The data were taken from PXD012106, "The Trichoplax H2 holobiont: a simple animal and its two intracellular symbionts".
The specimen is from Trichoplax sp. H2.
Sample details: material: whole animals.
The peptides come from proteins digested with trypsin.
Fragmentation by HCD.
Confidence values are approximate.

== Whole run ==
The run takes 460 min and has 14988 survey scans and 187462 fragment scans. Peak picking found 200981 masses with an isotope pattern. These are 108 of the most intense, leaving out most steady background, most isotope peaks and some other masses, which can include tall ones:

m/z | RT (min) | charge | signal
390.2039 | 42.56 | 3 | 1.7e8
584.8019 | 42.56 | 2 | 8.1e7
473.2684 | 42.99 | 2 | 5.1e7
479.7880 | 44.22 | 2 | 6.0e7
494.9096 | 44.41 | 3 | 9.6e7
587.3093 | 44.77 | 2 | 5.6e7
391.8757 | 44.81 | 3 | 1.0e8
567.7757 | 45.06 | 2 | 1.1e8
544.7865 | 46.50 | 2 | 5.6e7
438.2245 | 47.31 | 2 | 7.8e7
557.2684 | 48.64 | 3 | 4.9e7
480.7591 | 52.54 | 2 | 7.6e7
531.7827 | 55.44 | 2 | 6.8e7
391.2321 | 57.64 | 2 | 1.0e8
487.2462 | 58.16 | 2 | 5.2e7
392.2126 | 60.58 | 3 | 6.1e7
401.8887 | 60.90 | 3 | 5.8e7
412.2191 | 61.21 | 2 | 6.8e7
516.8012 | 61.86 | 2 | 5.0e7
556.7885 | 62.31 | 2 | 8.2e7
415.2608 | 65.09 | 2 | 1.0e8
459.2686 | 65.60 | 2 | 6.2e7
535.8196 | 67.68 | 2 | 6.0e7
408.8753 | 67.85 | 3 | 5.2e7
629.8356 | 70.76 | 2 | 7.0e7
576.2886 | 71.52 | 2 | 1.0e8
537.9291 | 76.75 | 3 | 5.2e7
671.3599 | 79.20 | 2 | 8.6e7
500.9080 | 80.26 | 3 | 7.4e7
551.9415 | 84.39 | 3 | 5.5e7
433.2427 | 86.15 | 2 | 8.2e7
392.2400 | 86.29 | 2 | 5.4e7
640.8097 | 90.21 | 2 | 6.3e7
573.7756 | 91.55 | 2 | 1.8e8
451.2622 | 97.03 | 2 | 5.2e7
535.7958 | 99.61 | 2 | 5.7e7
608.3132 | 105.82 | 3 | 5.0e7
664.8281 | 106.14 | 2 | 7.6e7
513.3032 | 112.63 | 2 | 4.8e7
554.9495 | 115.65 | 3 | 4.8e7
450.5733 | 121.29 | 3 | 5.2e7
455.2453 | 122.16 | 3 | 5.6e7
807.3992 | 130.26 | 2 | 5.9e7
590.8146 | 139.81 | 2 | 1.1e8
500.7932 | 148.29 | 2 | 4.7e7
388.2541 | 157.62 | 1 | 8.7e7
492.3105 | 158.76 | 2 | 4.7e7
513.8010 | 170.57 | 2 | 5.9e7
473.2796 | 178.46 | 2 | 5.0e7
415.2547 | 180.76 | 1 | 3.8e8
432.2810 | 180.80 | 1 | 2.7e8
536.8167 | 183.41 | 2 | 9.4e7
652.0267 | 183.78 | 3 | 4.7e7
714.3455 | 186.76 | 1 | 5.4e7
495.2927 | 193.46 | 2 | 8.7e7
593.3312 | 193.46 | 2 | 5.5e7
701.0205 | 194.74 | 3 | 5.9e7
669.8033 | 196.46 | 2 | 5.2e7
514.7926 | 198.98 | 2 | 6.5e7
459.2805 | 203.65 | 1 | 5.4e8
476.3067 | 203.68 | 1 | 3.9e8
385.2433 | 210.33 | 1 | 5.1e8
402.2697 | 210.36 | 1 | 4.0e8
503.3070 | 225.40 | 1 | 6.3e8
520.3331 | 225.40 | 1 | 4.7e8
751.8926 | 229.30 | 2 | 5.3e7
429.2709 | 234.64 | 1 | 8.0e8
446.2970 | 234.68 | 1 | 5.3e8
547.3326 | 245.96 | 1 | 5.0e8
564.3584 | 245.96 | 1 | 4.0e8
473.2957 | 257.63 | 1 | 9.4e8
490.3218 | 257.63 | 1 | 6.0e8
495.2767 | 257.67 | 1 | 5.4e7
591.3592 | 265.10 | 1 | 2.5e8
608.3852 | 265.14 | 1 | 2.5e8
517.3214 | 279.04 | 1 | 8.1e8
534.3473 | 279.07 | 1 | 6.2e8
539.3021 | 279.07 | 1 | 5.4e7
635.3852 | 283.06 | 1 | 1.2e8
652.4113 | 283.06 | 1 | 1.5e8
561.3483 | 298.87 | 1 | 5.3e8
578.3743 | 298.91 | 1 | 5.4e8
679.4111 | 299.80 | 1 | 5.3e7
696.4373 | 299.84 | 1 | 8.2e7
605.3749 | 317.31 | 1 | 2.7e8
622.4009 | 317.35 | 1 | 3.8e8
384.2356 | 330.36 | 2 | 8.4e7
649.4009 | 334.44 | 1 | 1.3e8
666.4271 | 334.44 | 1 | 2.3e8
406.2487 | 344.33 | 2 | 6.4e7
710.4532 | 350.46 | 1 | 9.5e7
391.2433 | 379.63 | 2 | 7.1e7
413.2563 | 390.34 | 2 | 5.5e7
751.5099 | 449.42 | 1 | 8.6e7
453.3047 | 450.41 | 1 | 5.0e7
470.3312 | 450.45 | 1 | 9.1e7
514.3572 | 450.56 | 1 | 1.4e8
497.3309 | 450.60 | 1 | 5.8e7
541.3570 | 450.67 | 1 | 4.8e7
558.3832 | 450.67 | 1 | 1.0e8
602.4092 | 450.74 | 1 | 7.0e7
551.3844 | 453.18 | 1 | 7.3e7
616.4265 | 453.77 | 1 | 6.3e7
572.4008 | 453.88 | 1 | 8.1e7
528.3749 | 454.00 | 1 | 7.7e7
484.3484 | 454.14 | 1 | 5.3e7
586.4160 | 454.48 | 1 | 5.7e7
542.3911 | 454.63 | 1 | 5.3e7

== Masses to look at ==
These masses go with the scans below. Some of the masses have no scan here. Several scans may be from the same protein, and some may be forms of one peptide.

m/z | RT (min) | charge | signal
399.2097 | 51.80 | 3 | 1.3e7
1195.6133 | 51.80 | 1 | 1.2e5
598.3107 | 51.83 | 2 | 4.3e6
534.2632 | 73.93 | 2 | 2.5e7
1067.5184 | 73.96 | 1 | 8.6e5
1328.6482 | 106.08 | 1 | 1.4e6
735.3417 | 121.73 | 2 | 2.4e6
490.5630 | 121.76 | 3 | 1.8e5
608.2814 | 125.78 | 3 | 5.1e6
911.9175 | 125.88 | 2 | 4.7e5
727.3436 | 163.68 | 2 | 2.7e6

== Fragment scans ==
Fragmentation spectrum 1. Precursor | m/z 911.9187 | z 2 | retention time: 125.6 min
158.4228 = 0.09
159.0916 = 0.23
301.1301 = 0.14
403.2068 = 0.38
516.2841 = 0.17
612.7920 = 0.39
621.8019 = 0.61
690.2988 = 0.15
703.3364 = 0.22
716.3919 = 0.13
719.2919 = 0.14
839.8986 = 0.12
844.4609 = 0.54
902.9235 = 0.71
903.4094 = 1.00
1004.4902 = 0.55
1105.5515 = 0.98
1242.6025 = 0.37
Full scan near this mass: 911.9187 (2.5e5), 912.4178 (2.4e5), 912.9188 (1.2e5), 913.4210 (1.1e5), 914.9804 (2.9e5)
Proposed sequence: GSSWYHTC[Carbamidomethyl]GASIINNR (confidence 0.99)
Fragment ions: 403.2068 y(3), 516.2841 y(4), 716.3919 y(6), 844.4609 y(8), 1004.4902 y(9), 1105.5515 y(10), 1242.6025 y(11), 621.8019 y(11)++, 703.3364 y(12)++, 839.8986 y(14)++, 612.7920 y(11)-H2O++, 902.9235 prec-H2O++, 903.4094 prec-NH3++, 301.1301 int YH, 159.0916 immonium W

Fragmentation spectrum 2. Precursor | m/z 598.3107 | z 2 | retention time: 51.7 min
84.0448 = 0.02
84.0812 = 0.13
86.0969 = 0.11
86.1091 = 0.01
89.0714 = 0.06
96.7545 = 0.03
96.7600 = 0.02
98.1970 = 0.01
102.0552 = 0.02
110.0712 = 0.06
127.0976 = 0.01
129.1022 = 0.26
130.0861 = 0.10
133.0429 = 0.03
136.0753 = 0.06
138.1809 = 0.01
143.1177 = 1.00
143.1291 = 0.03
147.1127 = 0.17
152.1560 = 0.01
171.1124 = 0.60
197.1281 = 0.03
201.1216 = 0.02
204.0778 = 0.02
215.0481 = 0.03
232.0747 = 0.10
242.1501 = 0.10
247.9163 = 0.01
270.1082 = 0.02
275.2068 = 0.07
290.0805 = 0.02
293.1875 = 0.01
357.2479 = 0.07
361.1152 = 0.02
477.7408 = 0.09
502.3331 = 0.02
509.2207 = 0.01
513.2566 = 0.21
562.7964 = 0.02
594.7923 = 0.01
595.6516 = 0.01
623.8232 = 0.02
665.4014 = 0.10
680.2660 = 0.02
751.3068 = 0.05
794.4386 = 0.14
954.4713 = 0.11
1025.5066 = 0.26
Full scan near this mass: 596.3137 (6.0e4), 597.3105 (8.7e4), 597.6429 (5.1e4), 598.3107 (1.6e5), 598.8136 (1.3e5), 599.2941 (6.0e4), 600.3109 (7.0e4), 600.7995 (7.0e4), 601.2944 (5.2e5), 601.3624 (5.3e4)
Proposed sequence: AVAC[Carbamidomethyl]EYNLKK (confidence 0.99)
Fragment ions: 147.1127 y(1), 275.2068 y(2), 502.3331 y(4), 665.4014 y(5), 794.4386 y(6), 954.4713 y(7), 477.7408 y(7)++, 1025.5066 y(8), 513.2566 y(8)++, 562.7964 y(9)++, 171.1124 b(2), 242.1501 b(3), 129.1022 y(1)-H2O, 130.0861 y(1)-NH3, 143.1177 a(2), 204.0778 int AC[Carbamidomethyl]-CO, 232.0747 int AC[Carbamidomethyl], 290.0805 int C[Carbamidomethyl]E, 361.1152 int AC[Carbamidomethyl]E, 84.0448 immonium E-H2O, 84.0812 immonium K-NH3, 86.0969 immonium L/I, 102.0552 immonium E, 133.0429 immonium C(cam), 136.0753 immonium Y

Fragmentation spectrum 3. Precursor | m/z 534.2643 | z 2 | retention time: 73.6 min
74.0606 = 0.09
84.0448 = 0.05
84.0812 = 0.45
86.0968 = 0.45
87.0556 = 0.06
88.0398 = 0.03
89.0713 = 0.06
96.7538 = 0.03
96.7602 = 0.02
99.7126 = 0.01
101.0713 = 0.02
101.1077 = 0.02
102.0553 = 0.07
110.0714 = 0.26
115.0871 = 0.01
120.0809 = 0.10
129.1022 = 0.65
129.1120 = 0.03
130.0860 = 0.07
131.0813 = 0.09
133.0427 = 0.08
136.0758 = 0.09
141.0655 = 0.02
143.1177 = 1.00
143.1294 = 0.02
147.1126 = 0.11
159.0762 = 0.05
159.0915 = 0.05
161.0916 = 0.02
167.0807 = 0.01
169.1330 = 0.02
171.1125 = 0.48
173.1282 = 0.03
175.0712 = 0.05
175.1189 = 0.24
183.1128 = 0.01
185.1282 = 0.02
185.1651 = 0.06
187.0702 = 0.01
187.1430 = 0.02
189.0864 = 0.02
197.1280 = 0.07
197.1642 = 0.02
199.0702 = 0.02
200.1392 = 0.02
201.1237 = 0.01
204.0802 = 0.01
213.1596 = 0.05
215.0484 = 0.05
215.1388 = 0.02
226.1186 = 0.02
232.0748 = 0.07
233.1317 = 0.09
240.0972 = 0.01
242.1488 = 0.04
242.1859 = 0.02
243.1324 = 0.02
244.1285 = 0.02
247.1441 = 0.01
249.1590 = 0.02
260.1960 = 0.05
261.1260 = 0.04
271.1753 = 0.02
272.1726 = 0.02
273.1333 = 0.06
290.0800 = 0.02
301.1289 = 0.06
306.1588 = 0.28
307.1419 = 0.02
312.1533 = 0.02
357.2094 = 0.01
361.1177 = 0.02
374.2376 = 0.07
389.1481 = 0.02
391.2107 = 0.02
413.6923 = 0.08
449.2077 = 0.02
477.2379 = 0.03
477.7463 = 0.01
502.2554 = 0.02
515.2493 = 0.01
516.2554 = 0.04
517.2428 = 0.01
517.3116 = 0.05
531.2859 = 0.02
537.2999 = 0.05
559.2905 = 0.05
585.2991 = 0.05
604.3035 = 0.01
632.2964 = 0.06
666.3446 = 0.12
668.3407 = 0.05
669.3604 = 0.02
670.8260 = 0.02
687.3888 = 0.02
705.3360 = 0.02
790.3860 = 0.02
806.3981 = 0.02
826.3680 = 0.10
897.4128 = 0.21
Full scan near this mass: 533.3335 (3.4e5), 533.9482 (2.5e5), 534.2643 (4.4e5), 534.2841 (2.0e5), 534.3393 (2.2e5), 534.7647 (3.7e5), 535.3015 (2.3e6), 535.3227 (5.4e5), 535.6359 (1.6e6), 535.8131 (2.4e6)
Compared with scan 2, the neutral mass is about 128.09 Da lighter. The peaks in common include that scan's b(2), b(3) and y(1). Shifted by that mass, divided by the ion's charge: scan 2's y(4) to 374.2376 (y(3) here), y(5) to 537.2999 (y(4) here), y(6) to 666.3446 (y(5) here), y(7) to 826.3680 (y(6) here), y(7)++ to 413.6923 (y(6)++ here).
Proposed sequence: AVAC[Carbamidomethyl]EYNLK (confidence 0.99)
Fragment ions: 147.1126 y(1), 260.1960 y(2), 374.2376 y(3), 537.2999 y(4), 666.3446 y(5), 826.3680 y(6), 413.6923 y(6)++, 897.4128 y(7), 449.2077 y(7)++, 171.1125 b(2), 242.1488 b(3), 129.1022 y(1)-H2O, 130.0860 y(1)-NH3, 242.1859 y(2)-H2O, 357.2094 y(3)-NH3, 143.1177 a(2), 361.1177 int AC[Carbamidomethyl]E, 84.0448 immonium E-H2O, 84.0812 immonium K-NH3, 86.0968 immonium L/I, 87.0556 immonium N, 101.1077 immonium K, 102.0553 immonium E, 133.0427 immonium C(cam), 136.0758 immonium Y

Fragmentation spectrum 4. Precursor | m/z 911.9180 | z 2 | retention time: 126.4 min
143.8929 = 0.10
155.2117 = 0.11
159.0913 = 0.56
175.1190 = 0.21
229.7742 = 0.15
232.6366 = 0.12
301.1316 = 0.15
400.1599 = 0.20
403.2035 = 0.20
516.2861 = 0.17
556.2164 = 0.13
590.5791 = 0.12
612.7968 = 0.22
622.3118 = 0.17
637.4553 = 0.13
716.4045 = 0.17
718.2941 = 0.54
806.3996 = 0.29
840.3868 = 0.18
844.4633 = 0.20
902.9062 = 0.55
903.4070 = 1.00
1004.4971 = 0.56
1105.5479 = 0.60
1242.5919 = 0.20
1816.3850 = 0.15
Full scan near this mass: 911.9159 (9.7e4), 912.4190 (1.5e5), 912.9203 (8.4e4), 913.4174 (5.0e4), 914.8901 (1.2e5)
Same precursor as scan 1. The peaks in common include scan 1's y(3), y(4), y(6), y(8), y(9), y(10) and y(11).
Proposed sequence: GSSWYHTC[Carbamidomethyl]GASIINNR (confidence 0.99)
Fragment ions: 175.1190 y(1), 403.2035 y(3), 516.2861 y(4), 716.4045 y(6), 844.4633 y(8), 1004.4971 y(9), 1105.5479 y(10), 1242.5919 y(11), 718.2941 b(6), 612.7968 y(11)-H2O++, 400.1599 b(4)-H2O, 902.9062 prec-H2O++, 903.4070 prec-NH3++, 301.1316 int YH, 159.0913 immonium W

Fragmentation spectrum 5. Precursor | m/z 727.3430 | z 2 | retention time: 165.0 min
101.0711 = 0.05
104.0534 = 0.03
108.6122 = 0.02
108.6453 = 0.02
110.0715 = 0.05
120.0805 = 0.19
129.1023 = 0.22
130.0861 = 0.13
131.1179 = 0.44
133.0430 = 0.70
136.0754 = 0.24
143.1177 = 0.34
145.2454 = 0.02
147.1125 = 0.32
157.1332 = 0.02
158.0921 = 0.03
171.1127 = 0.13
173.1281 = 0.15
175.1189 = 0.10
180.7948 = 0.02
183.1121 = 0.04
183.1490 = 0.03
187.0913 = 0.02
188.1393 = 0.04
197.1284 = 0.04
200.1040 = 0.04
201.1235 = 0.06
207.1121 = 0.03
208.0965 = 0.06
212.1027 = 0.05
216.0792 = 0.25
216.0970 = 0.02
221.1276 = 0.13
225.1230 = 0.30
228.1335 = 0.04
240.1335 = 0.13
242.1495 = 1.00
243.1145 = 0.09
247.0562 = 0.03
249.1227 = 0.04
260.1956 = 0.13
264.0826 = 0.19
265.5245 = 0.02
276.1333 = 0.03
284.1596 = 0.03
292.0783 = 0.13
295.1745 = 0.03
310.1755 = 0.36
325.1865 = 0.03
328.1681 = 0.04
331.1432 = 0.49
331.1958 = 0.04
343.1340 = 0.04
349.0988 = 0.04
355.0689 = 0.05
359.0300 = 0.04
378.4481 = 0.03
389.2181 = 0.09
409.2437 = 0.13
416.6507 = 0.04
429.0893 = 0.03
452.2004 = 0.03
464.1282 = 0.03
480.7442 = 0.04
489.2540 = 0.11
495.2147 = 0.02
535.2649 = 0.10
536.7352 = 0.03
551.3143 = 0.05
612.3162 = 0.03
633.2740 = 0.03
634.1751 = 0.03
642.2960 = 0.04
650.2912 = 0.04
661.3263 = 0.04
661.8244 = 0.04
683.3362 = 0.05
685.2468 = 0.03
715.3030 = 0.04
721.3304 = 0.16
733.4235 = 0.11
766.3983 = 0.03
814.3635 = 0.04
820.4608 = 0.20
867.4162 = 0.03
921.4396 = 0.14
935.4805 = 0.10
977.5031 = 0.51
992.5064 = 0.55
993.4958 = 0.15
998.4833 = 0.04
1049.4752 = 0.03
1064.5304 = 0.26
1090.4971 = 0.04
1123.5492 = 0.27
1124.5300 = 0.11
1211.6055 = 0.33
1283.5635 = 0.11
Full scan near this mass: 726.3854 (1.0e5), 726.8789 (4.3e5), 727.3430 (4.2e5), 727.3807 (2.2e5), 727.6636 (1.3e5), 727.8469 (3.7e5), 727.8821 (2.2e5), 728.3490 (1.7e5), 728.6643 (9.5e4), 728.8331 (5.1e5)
Proposed sequence: GIC[Carbamidomethyl]MGDSGGPLVYK (confidence 0.99)
Fragment ions: 147.1125 y(1), 310.1755 y(2), 409.2437 y(3), 733.4235 y(7), 820.4608 y(8), 935.4805 y(9), 992.5064 y(10), 1123.5492 y(11), 1283.5635 y(12), 642.2960 y(12)++, 171.1127 b(2), 331.1432 b(3), 129.1023 y(1)-H2O, 130.0861 y(1)-NH3, 143.1177 a(2), 212.1027 int GGP, 325.1865 int GGPL, 349.0988 int C[Carbamidomethyl]MG, 464.1282 int C[Carbamidomethyl]MGD, 104.0534 immonium M, 133.0430 immonium C(cam), 136.0754 immonium Y
Probable second peptide in the scan: IQFSPNTNYQIK (2+, m/z 726.88): 242.1495 b(2), 260.1956 y(2), 389.2181 b(3), 551.3143 y(4), 977.5031 y(8), 1064.5304 y(9), 1211.6055 y(10)

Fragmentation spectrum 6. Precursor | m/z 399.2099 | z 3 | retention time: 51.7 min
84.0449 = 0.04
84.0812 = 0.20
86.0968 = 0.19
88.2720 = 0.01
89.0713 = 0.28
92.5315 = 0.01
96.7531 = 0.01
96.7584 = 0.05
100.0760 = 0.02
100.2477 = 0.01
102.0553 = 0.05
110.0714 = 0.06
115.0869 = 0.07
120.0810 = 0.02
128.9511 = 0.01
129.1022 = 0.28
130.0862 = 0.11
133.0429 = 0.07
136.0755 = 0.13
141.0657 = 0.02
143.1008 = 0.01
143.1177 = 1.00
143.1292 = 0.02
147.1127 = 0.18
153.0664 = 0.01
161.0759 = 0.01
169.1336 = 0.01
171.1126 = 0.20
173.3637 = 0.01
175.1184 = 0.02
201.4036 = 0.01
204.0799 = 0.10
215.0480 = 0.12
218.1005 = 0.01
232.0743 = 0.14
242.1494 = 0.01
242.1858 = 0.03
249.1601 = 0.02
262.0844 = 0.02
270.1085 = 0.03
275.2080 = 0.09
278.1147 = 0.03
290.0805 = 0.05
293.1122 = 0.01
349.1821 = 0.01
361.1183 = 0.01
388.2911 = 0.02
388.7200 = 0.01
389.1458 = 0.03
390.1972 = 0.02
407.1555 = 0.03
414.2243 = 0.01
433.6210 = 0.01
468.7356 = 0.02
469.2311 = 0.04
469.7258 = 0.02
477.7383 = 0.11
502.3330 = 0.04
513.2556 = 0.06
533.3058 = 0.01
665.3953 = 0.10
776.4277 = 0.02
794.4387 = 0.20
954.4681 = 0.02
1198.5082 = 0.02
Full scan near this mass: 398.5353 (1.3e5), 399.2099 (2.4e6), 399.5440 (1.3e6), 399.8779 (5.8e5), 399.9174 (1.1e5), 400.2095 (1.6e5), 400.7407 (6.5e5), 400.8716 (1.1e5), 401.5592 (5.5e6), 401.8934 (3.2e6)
Same neutral mass as scan 2, in a different charge state and at about the same time. Shared peaks include scan 2's y(1), y(2), y(4), y(5), y(6), y(7), y(7)++ and y(8)++.
Proposed sequence: AVAC[Carbamidomethyl]EYNLKK (confidence 0.99)
Fragment ions: 147.1127 y(1), 275.2080 y(2), 388.2911 y(3), 502.3330 y(4), 665.3953 y(5), 794.4387 y(6), 954.4681 y(7), 477.7383 y(7)++, 513.2556 y(8)++, 171.1126 b(2), 242.1494 b(3), 129.1022 y(1)-H2O, 130.0862 y(1)-NH3, 776.4277 y(6)-H2O, 388.7200 y(6)-H2O++, 468.7356 y(7)-H2O++, 143.1177 a(2), 204.0799 int AC[Carbamidomethyl]-CO, 232.0743 int AC[Carbamidomethyl], 242.1858 int LK, 262.0844 int C[Carbamidomethyl]E-CO, 278.1147 int YN, 290.0805 int C[Carbamidomethyl]E, 293.1122 int EY, 361.1183 int AC[Carbamidomethyl]E, 389.1458 int EYN-H2O, 407.1555 int EYN, 84.0449 immonium E-H2O, 84.0812 immonium K-NH3, 86.0968 immonium L/I, 102.0553 immonium E, 133.0429 immonium C(cam), 136.0755 immonium Y

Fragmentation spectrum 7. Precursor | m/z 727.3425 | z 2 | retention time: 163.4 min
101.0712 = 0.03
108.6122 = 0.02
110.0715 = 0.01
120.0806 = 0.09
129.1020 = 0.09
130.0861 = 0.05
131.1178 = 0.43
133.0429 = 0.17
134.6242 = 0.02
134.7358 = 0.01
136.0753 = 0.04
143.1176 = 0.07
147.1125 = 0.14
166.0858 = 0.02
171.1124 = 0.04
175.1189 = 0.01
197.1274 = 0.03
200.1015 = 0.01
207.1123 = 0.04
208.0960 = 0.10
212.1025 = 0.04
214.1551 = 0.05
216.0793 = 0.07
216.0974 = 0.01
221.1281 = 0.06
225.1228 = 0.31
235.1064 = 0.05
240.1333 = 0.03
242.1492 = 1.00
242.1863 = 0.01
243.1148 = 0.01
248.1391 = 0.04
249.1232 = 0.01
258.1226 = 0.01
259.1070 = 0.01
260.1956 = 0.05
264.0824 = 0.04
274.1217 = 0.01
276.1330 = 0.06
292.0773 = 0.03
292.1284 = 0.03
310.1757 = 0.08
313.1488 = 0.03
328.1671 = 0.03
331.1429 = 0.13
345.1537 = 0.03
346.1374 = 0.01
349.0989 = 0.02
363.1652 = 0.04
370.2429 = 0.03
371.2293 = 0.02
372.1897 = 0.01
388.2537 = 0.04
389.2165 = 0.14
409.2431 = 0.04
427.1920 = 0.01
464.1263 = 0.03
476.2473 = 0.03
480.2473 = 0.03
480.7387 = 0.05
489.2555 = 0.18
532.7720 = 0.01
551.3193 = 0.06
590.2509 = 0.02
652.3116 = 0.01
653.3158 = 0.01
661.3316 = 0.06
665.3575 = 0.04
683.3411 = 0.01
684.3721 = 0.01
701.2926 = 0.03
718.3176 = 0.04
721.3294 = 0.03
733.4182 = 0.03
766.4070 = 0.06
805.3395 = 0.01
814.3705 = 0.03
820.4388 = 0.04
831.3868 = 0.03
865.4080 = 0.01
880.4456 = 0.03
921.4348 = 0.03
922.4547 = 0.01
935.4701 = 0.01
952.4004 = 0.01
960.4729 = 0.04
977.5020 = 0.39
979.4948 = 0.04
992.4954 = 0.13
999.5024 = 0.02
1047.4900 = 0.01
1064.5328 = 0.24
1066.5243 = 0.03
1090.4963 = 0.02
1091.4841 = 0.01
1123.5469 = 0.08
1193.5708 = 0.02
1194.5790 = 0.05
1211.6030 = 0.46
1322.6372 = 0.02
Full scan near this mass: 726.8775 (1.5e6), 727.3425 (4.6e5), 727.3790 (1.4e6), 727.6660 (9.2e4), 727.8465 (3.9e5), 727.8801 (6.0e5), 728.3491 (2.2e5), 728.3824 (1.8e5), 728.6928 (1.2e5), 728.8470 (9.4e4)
Same precursor as scan 5, but 2 min earlier. Recurring here: scan 5's b(2), b(3), y(1), y(2), y(3), y(7), y(10) and y(11).
Proposed sequence: GIC[Carbamidomethyl]MGDSGGPLVYK (confidence 0.90)
Fragment ions: 147.1125 y(1), 310.1757 y(2), 409.2431 y(3), 733.4182 y(7), 992.4954 y(10), 1123.5469 y(11), 171.1124 b(2), 331.1429 b(3), 129.1020 y(1)-H2O, 130.0861 y(1)-NH3, 143.1176 a(2), 133.0429 immonium C(cam), 136.0753 immonium Y
Probable second peptide in the scan: IQFSPNTNYQIK (2+, m/z 726.88): 242.1492 b(2), 260.1956 y(2), 388.2537 y(3), 389.2165 b(3), 476.2473 b(4), 551.3193 y(4), 665.3575 y(5), 766.4070 y(6), 880.4456 y(7), 977.5020 y(8), 1064.5328 y(9), 1211.6030 y(10)

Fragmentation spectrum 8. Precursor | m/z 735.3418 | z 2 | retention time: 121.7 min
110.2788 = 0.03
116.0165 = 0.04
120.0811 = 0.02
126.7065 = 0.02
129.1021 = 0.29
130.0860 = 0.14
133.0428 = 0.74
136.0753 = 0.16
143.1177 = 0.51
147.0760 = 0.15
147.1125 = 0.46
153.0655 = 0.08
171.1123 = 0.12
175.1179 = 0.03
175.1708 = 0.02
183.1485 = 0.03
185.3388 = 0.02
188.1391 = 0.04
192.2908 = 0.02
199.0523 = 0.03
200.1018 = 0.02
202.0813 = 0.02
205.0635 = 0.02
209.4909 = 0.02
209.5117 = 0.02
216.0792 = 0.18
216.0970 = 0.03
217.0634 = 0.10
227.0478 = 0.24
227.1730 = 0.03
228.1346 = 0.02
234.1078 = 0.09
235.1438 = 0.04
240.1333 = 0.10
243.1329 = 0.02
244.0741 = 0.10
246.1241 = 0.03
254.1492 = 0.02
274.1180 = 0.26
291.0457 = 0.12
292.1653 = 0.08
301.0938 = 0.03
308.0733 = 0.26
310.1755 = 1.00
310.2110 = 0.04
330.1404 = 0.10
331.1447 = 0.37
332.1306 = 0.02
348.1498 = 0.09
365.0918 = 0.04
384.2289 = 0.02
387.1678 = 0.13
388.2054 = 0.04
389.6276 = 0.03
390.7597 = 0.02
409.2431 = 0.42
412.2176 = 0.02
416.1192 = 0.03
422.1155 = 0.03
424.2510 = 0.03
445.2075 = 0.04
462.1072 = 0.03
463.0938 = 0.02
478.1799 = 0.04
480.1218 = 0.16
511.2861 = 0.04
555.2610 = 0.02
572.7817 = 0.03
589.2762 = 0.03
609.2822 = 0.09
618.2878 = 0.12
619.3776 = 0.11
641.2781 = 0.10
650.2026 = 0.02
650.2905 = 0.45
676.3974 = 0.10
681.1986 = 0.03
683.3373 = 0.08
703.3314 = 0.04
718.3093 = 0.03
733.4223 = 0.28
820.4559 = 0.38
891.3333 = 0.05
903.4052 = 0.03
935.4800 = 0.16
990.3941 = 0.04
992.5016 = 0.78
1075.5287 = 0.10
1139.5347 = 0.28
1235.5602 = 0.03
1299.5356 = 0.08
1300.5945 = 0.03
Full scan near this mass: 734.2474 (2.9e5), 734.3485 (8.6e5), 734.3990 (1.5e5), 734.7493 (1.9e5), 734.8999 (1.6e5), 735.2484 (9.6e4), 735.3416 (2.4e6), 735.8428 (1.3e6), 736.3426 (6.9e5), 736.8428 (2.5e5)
Relative to scan 5, this peptide measures about 16.00 Da heavier. Shared peaks include scan 5's b(3), y(1), y(2), y(3), y(7), y(8), y(9) and y(10). Shifted by that mass, divided by the ion's charge: scan 5's y(11) to 1139.5347, y(12)++ to 650.2905.
Proposed sequence: GIC[Carbamidomethyl]M[Oxidation]GDSGGPLVYK (confidence 0.99)
Fragment ions: 147.1125 y(1), 310.1755 y(2), 409.2431 y(3), 619.3776 y(5), 676.3974 y(6), 733.4223 y(7), 820.4559 y(8), 935.4800 y(9), 992.5016 y(10), 1139.5347 y(11), 650.2905 y(12)++, 171.1123 b(2), 331.1447 b(3), 478.1799 b(4), 129.1021 y(1)-H2O, 130.0860 y(1)-NH3, 292.1653 y(2)-H2O, 618.2878 y(12)-CH4SO++, 641.2781 y(12)-H2O++, 143.1177 a(2), 202.0813 int SGG, 205.0635 int M[Oxidation]G, 308.0733 int C[Carbamidomethyl]M[Oxidation], 310.2110 int PLV, 365.0918 int C[Carbamidomethyl]M[Oxidation]G, 480.1218 int C[Carbamidomethyl]M[Oxidation]GD, 133.0428 immonium C(cam), 136.0753 immonium Y

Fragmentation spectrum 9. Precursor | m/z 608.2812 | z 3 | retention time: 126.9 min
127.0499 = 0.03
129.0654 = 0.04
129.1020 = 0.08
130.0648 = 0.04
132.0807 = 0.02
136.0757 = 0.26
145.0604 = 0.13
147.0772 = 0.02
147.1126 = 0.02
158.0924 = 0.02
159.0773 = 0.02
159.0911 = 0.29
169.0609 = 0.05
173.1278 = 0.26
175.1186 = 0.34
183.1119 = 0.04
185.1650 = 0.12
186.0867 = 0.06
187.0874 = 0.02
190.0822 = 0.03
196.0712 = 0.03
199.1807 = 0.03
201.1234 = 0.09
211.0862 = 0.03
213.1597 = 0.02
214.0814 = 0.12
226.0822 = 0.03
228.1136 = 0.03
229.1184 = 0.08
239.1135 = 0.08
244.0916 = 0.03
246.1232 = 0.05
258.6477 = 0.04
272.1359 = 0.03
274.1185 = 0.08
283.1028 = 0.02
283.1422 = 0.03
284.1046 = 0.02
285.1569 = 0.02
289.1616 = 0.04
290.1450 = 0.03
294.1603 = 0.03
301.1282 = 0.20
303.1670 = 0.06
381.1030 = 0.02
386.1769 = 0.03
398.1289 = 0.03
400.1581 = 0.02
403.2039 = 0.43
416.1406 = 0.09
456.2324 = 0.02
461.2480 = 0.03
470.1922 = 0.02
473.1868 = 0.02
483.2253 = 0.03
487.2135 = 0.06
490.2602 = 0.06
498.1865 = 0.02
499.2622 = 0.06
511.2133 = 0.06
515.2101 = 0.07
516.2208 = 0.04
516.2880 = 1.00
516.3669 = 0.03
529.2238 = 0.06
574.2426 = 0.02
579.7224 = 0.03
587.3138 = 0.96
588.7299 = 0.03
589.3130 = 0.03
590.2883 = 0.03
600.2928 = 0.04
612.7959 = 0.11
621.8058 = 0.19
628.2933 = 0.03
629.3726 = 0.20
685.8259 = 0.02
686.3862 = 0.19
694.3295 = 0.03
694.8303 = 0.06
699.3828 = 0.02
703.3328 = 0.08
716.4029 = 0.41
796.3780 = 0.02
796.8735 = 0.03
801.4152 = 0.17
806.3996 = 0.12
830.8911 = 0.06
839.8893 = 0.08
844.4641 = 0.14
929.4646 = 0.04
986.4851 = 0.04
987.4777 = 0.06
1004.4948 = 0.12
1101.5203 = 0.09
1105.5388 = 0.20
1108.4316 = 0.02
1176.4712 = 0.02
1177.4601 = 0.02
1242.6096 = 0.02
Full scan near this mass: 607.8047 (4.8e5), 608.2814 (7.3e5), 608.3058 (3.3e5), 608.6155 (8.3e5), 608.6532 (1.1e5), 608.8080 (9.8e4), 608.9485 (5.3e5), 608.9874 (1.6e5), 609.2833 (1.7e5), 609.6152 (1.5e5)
The same neutral mass as scan 4, at another charge. Shared peaks include scan 4's y(1), y(3), y(4), y(6), y(8), y(9), y(10) and y(11).
Proposed sequence: GSSWYHTC[Carbamidomethyl]GASIINNR (confidence 0.99)
Fragment ions: 175.1186 y(1), 289.1616 y(2), 403.2039 y(3), 516.2880 y(4), 258.6477 y(4)++, 629.3726 y(5), 716.4029 y(6), 844.4641 y(8), 1004.4948 y(9), 1105.5388 y(10), 1242.6096 y(11), 621.8058 y(11)++, 703.3328 y(12)++, 796.3780 y(13)++, 839.8893 y(14)++, 145.0604 b(2), 158.0924 y(1)-NH3, 272.1359 y(2)-NH3, 386.1769 y(3)-NH3, 499.2622 y(4)-NH3, 699.3828 y(6)-NH3, 986.4851 y(9)-H2O, 612.7959 y(11)-H2O++, 694.3295 y(12)-H2O++, 830.8911 y(14)-H2O++, 127.0499 b(2)-H2O, 214.0814 b(3)-H2O, 400.1581 b(4)-H2O, 588.7299 b(11)-H2O++, 129.0654 int GA, 159.0773 int AS, 173.1278 int SI-CO, 183.1119 int SI-H2O, 201.1234 int SI, 239.1135 int HT, 246.1232 int SW-CO, 274.1185 int SW, 301.1282 int YH, 574.2426 int SWYH, 136.0757 immonium Y, 159.0911 immonium W, 796.8735 y(13)++ iso1

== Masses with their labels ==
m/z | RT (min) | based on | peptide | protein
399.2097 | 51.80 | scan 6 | AVAC[Carbamidomethyl]EYNLKK | Peptidase S1 domain-containing protein (B3RNH0)
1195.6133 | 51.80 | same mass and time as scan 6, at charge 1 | AVAC[Carbamidomethyl]EYNLKK | Peptidase S1 domain-containing protein (B3RNH0)
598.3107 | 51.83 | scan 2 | AVAC[Carbamidomethyl]EYNLKK | Peptidase S1 domain-containing protein (B3RNH0)
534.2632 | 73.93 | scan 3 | AVAC[Carbamidomethyl]EYNLK | Peptidase S1 domain-containing protein (B3RNH0)
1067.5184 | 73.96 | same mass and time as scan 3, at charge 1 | AVAC[Carbamidomethyl]EYNLK | Peptidase S1 domain-containing protein (B3RNH0)
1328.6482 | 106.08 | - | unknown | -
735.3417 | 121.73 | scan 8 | GIC[Carbamidomethyl]M[Oxidation]GDSGGPLVYK | Peptidase S1 domain-containing protein (B3RNH0)
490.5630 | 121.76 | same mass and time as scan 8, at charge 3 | GIC[Carbamidomethyl]M[Oxidation]GDSGGPLVYK | Peptidase S1 domain-containing protein (B3RNH0)
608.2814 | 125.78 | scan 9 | GSSWYHTC[Carbamidomethyl]GASIINNR | Peptidase S1 domain-containing protein (B3RNH0)
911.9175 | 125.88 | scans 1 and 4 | GSSWYHTC[Carbamidomethyl]GASIINNR | Peptidase S1 domain-containing protein (B3RNH0)
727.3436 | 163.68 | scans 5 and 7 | GIC[Carbamidomethyl]MGDSGGPLVYK | Peptidase S1 domain-containing protein (B3RNH0)

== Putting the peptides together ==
- Scans 1, 2, 3, 4, 5, 6, 7, 8 and 9: 4 peptides of Peptidase S1 domain-containing protein (TRIADDRAFT_63088, B3RNH0, Trichoplax adhaerens). These scans cover residues 73-88, 107-116 and 228-241 of its 281 residues.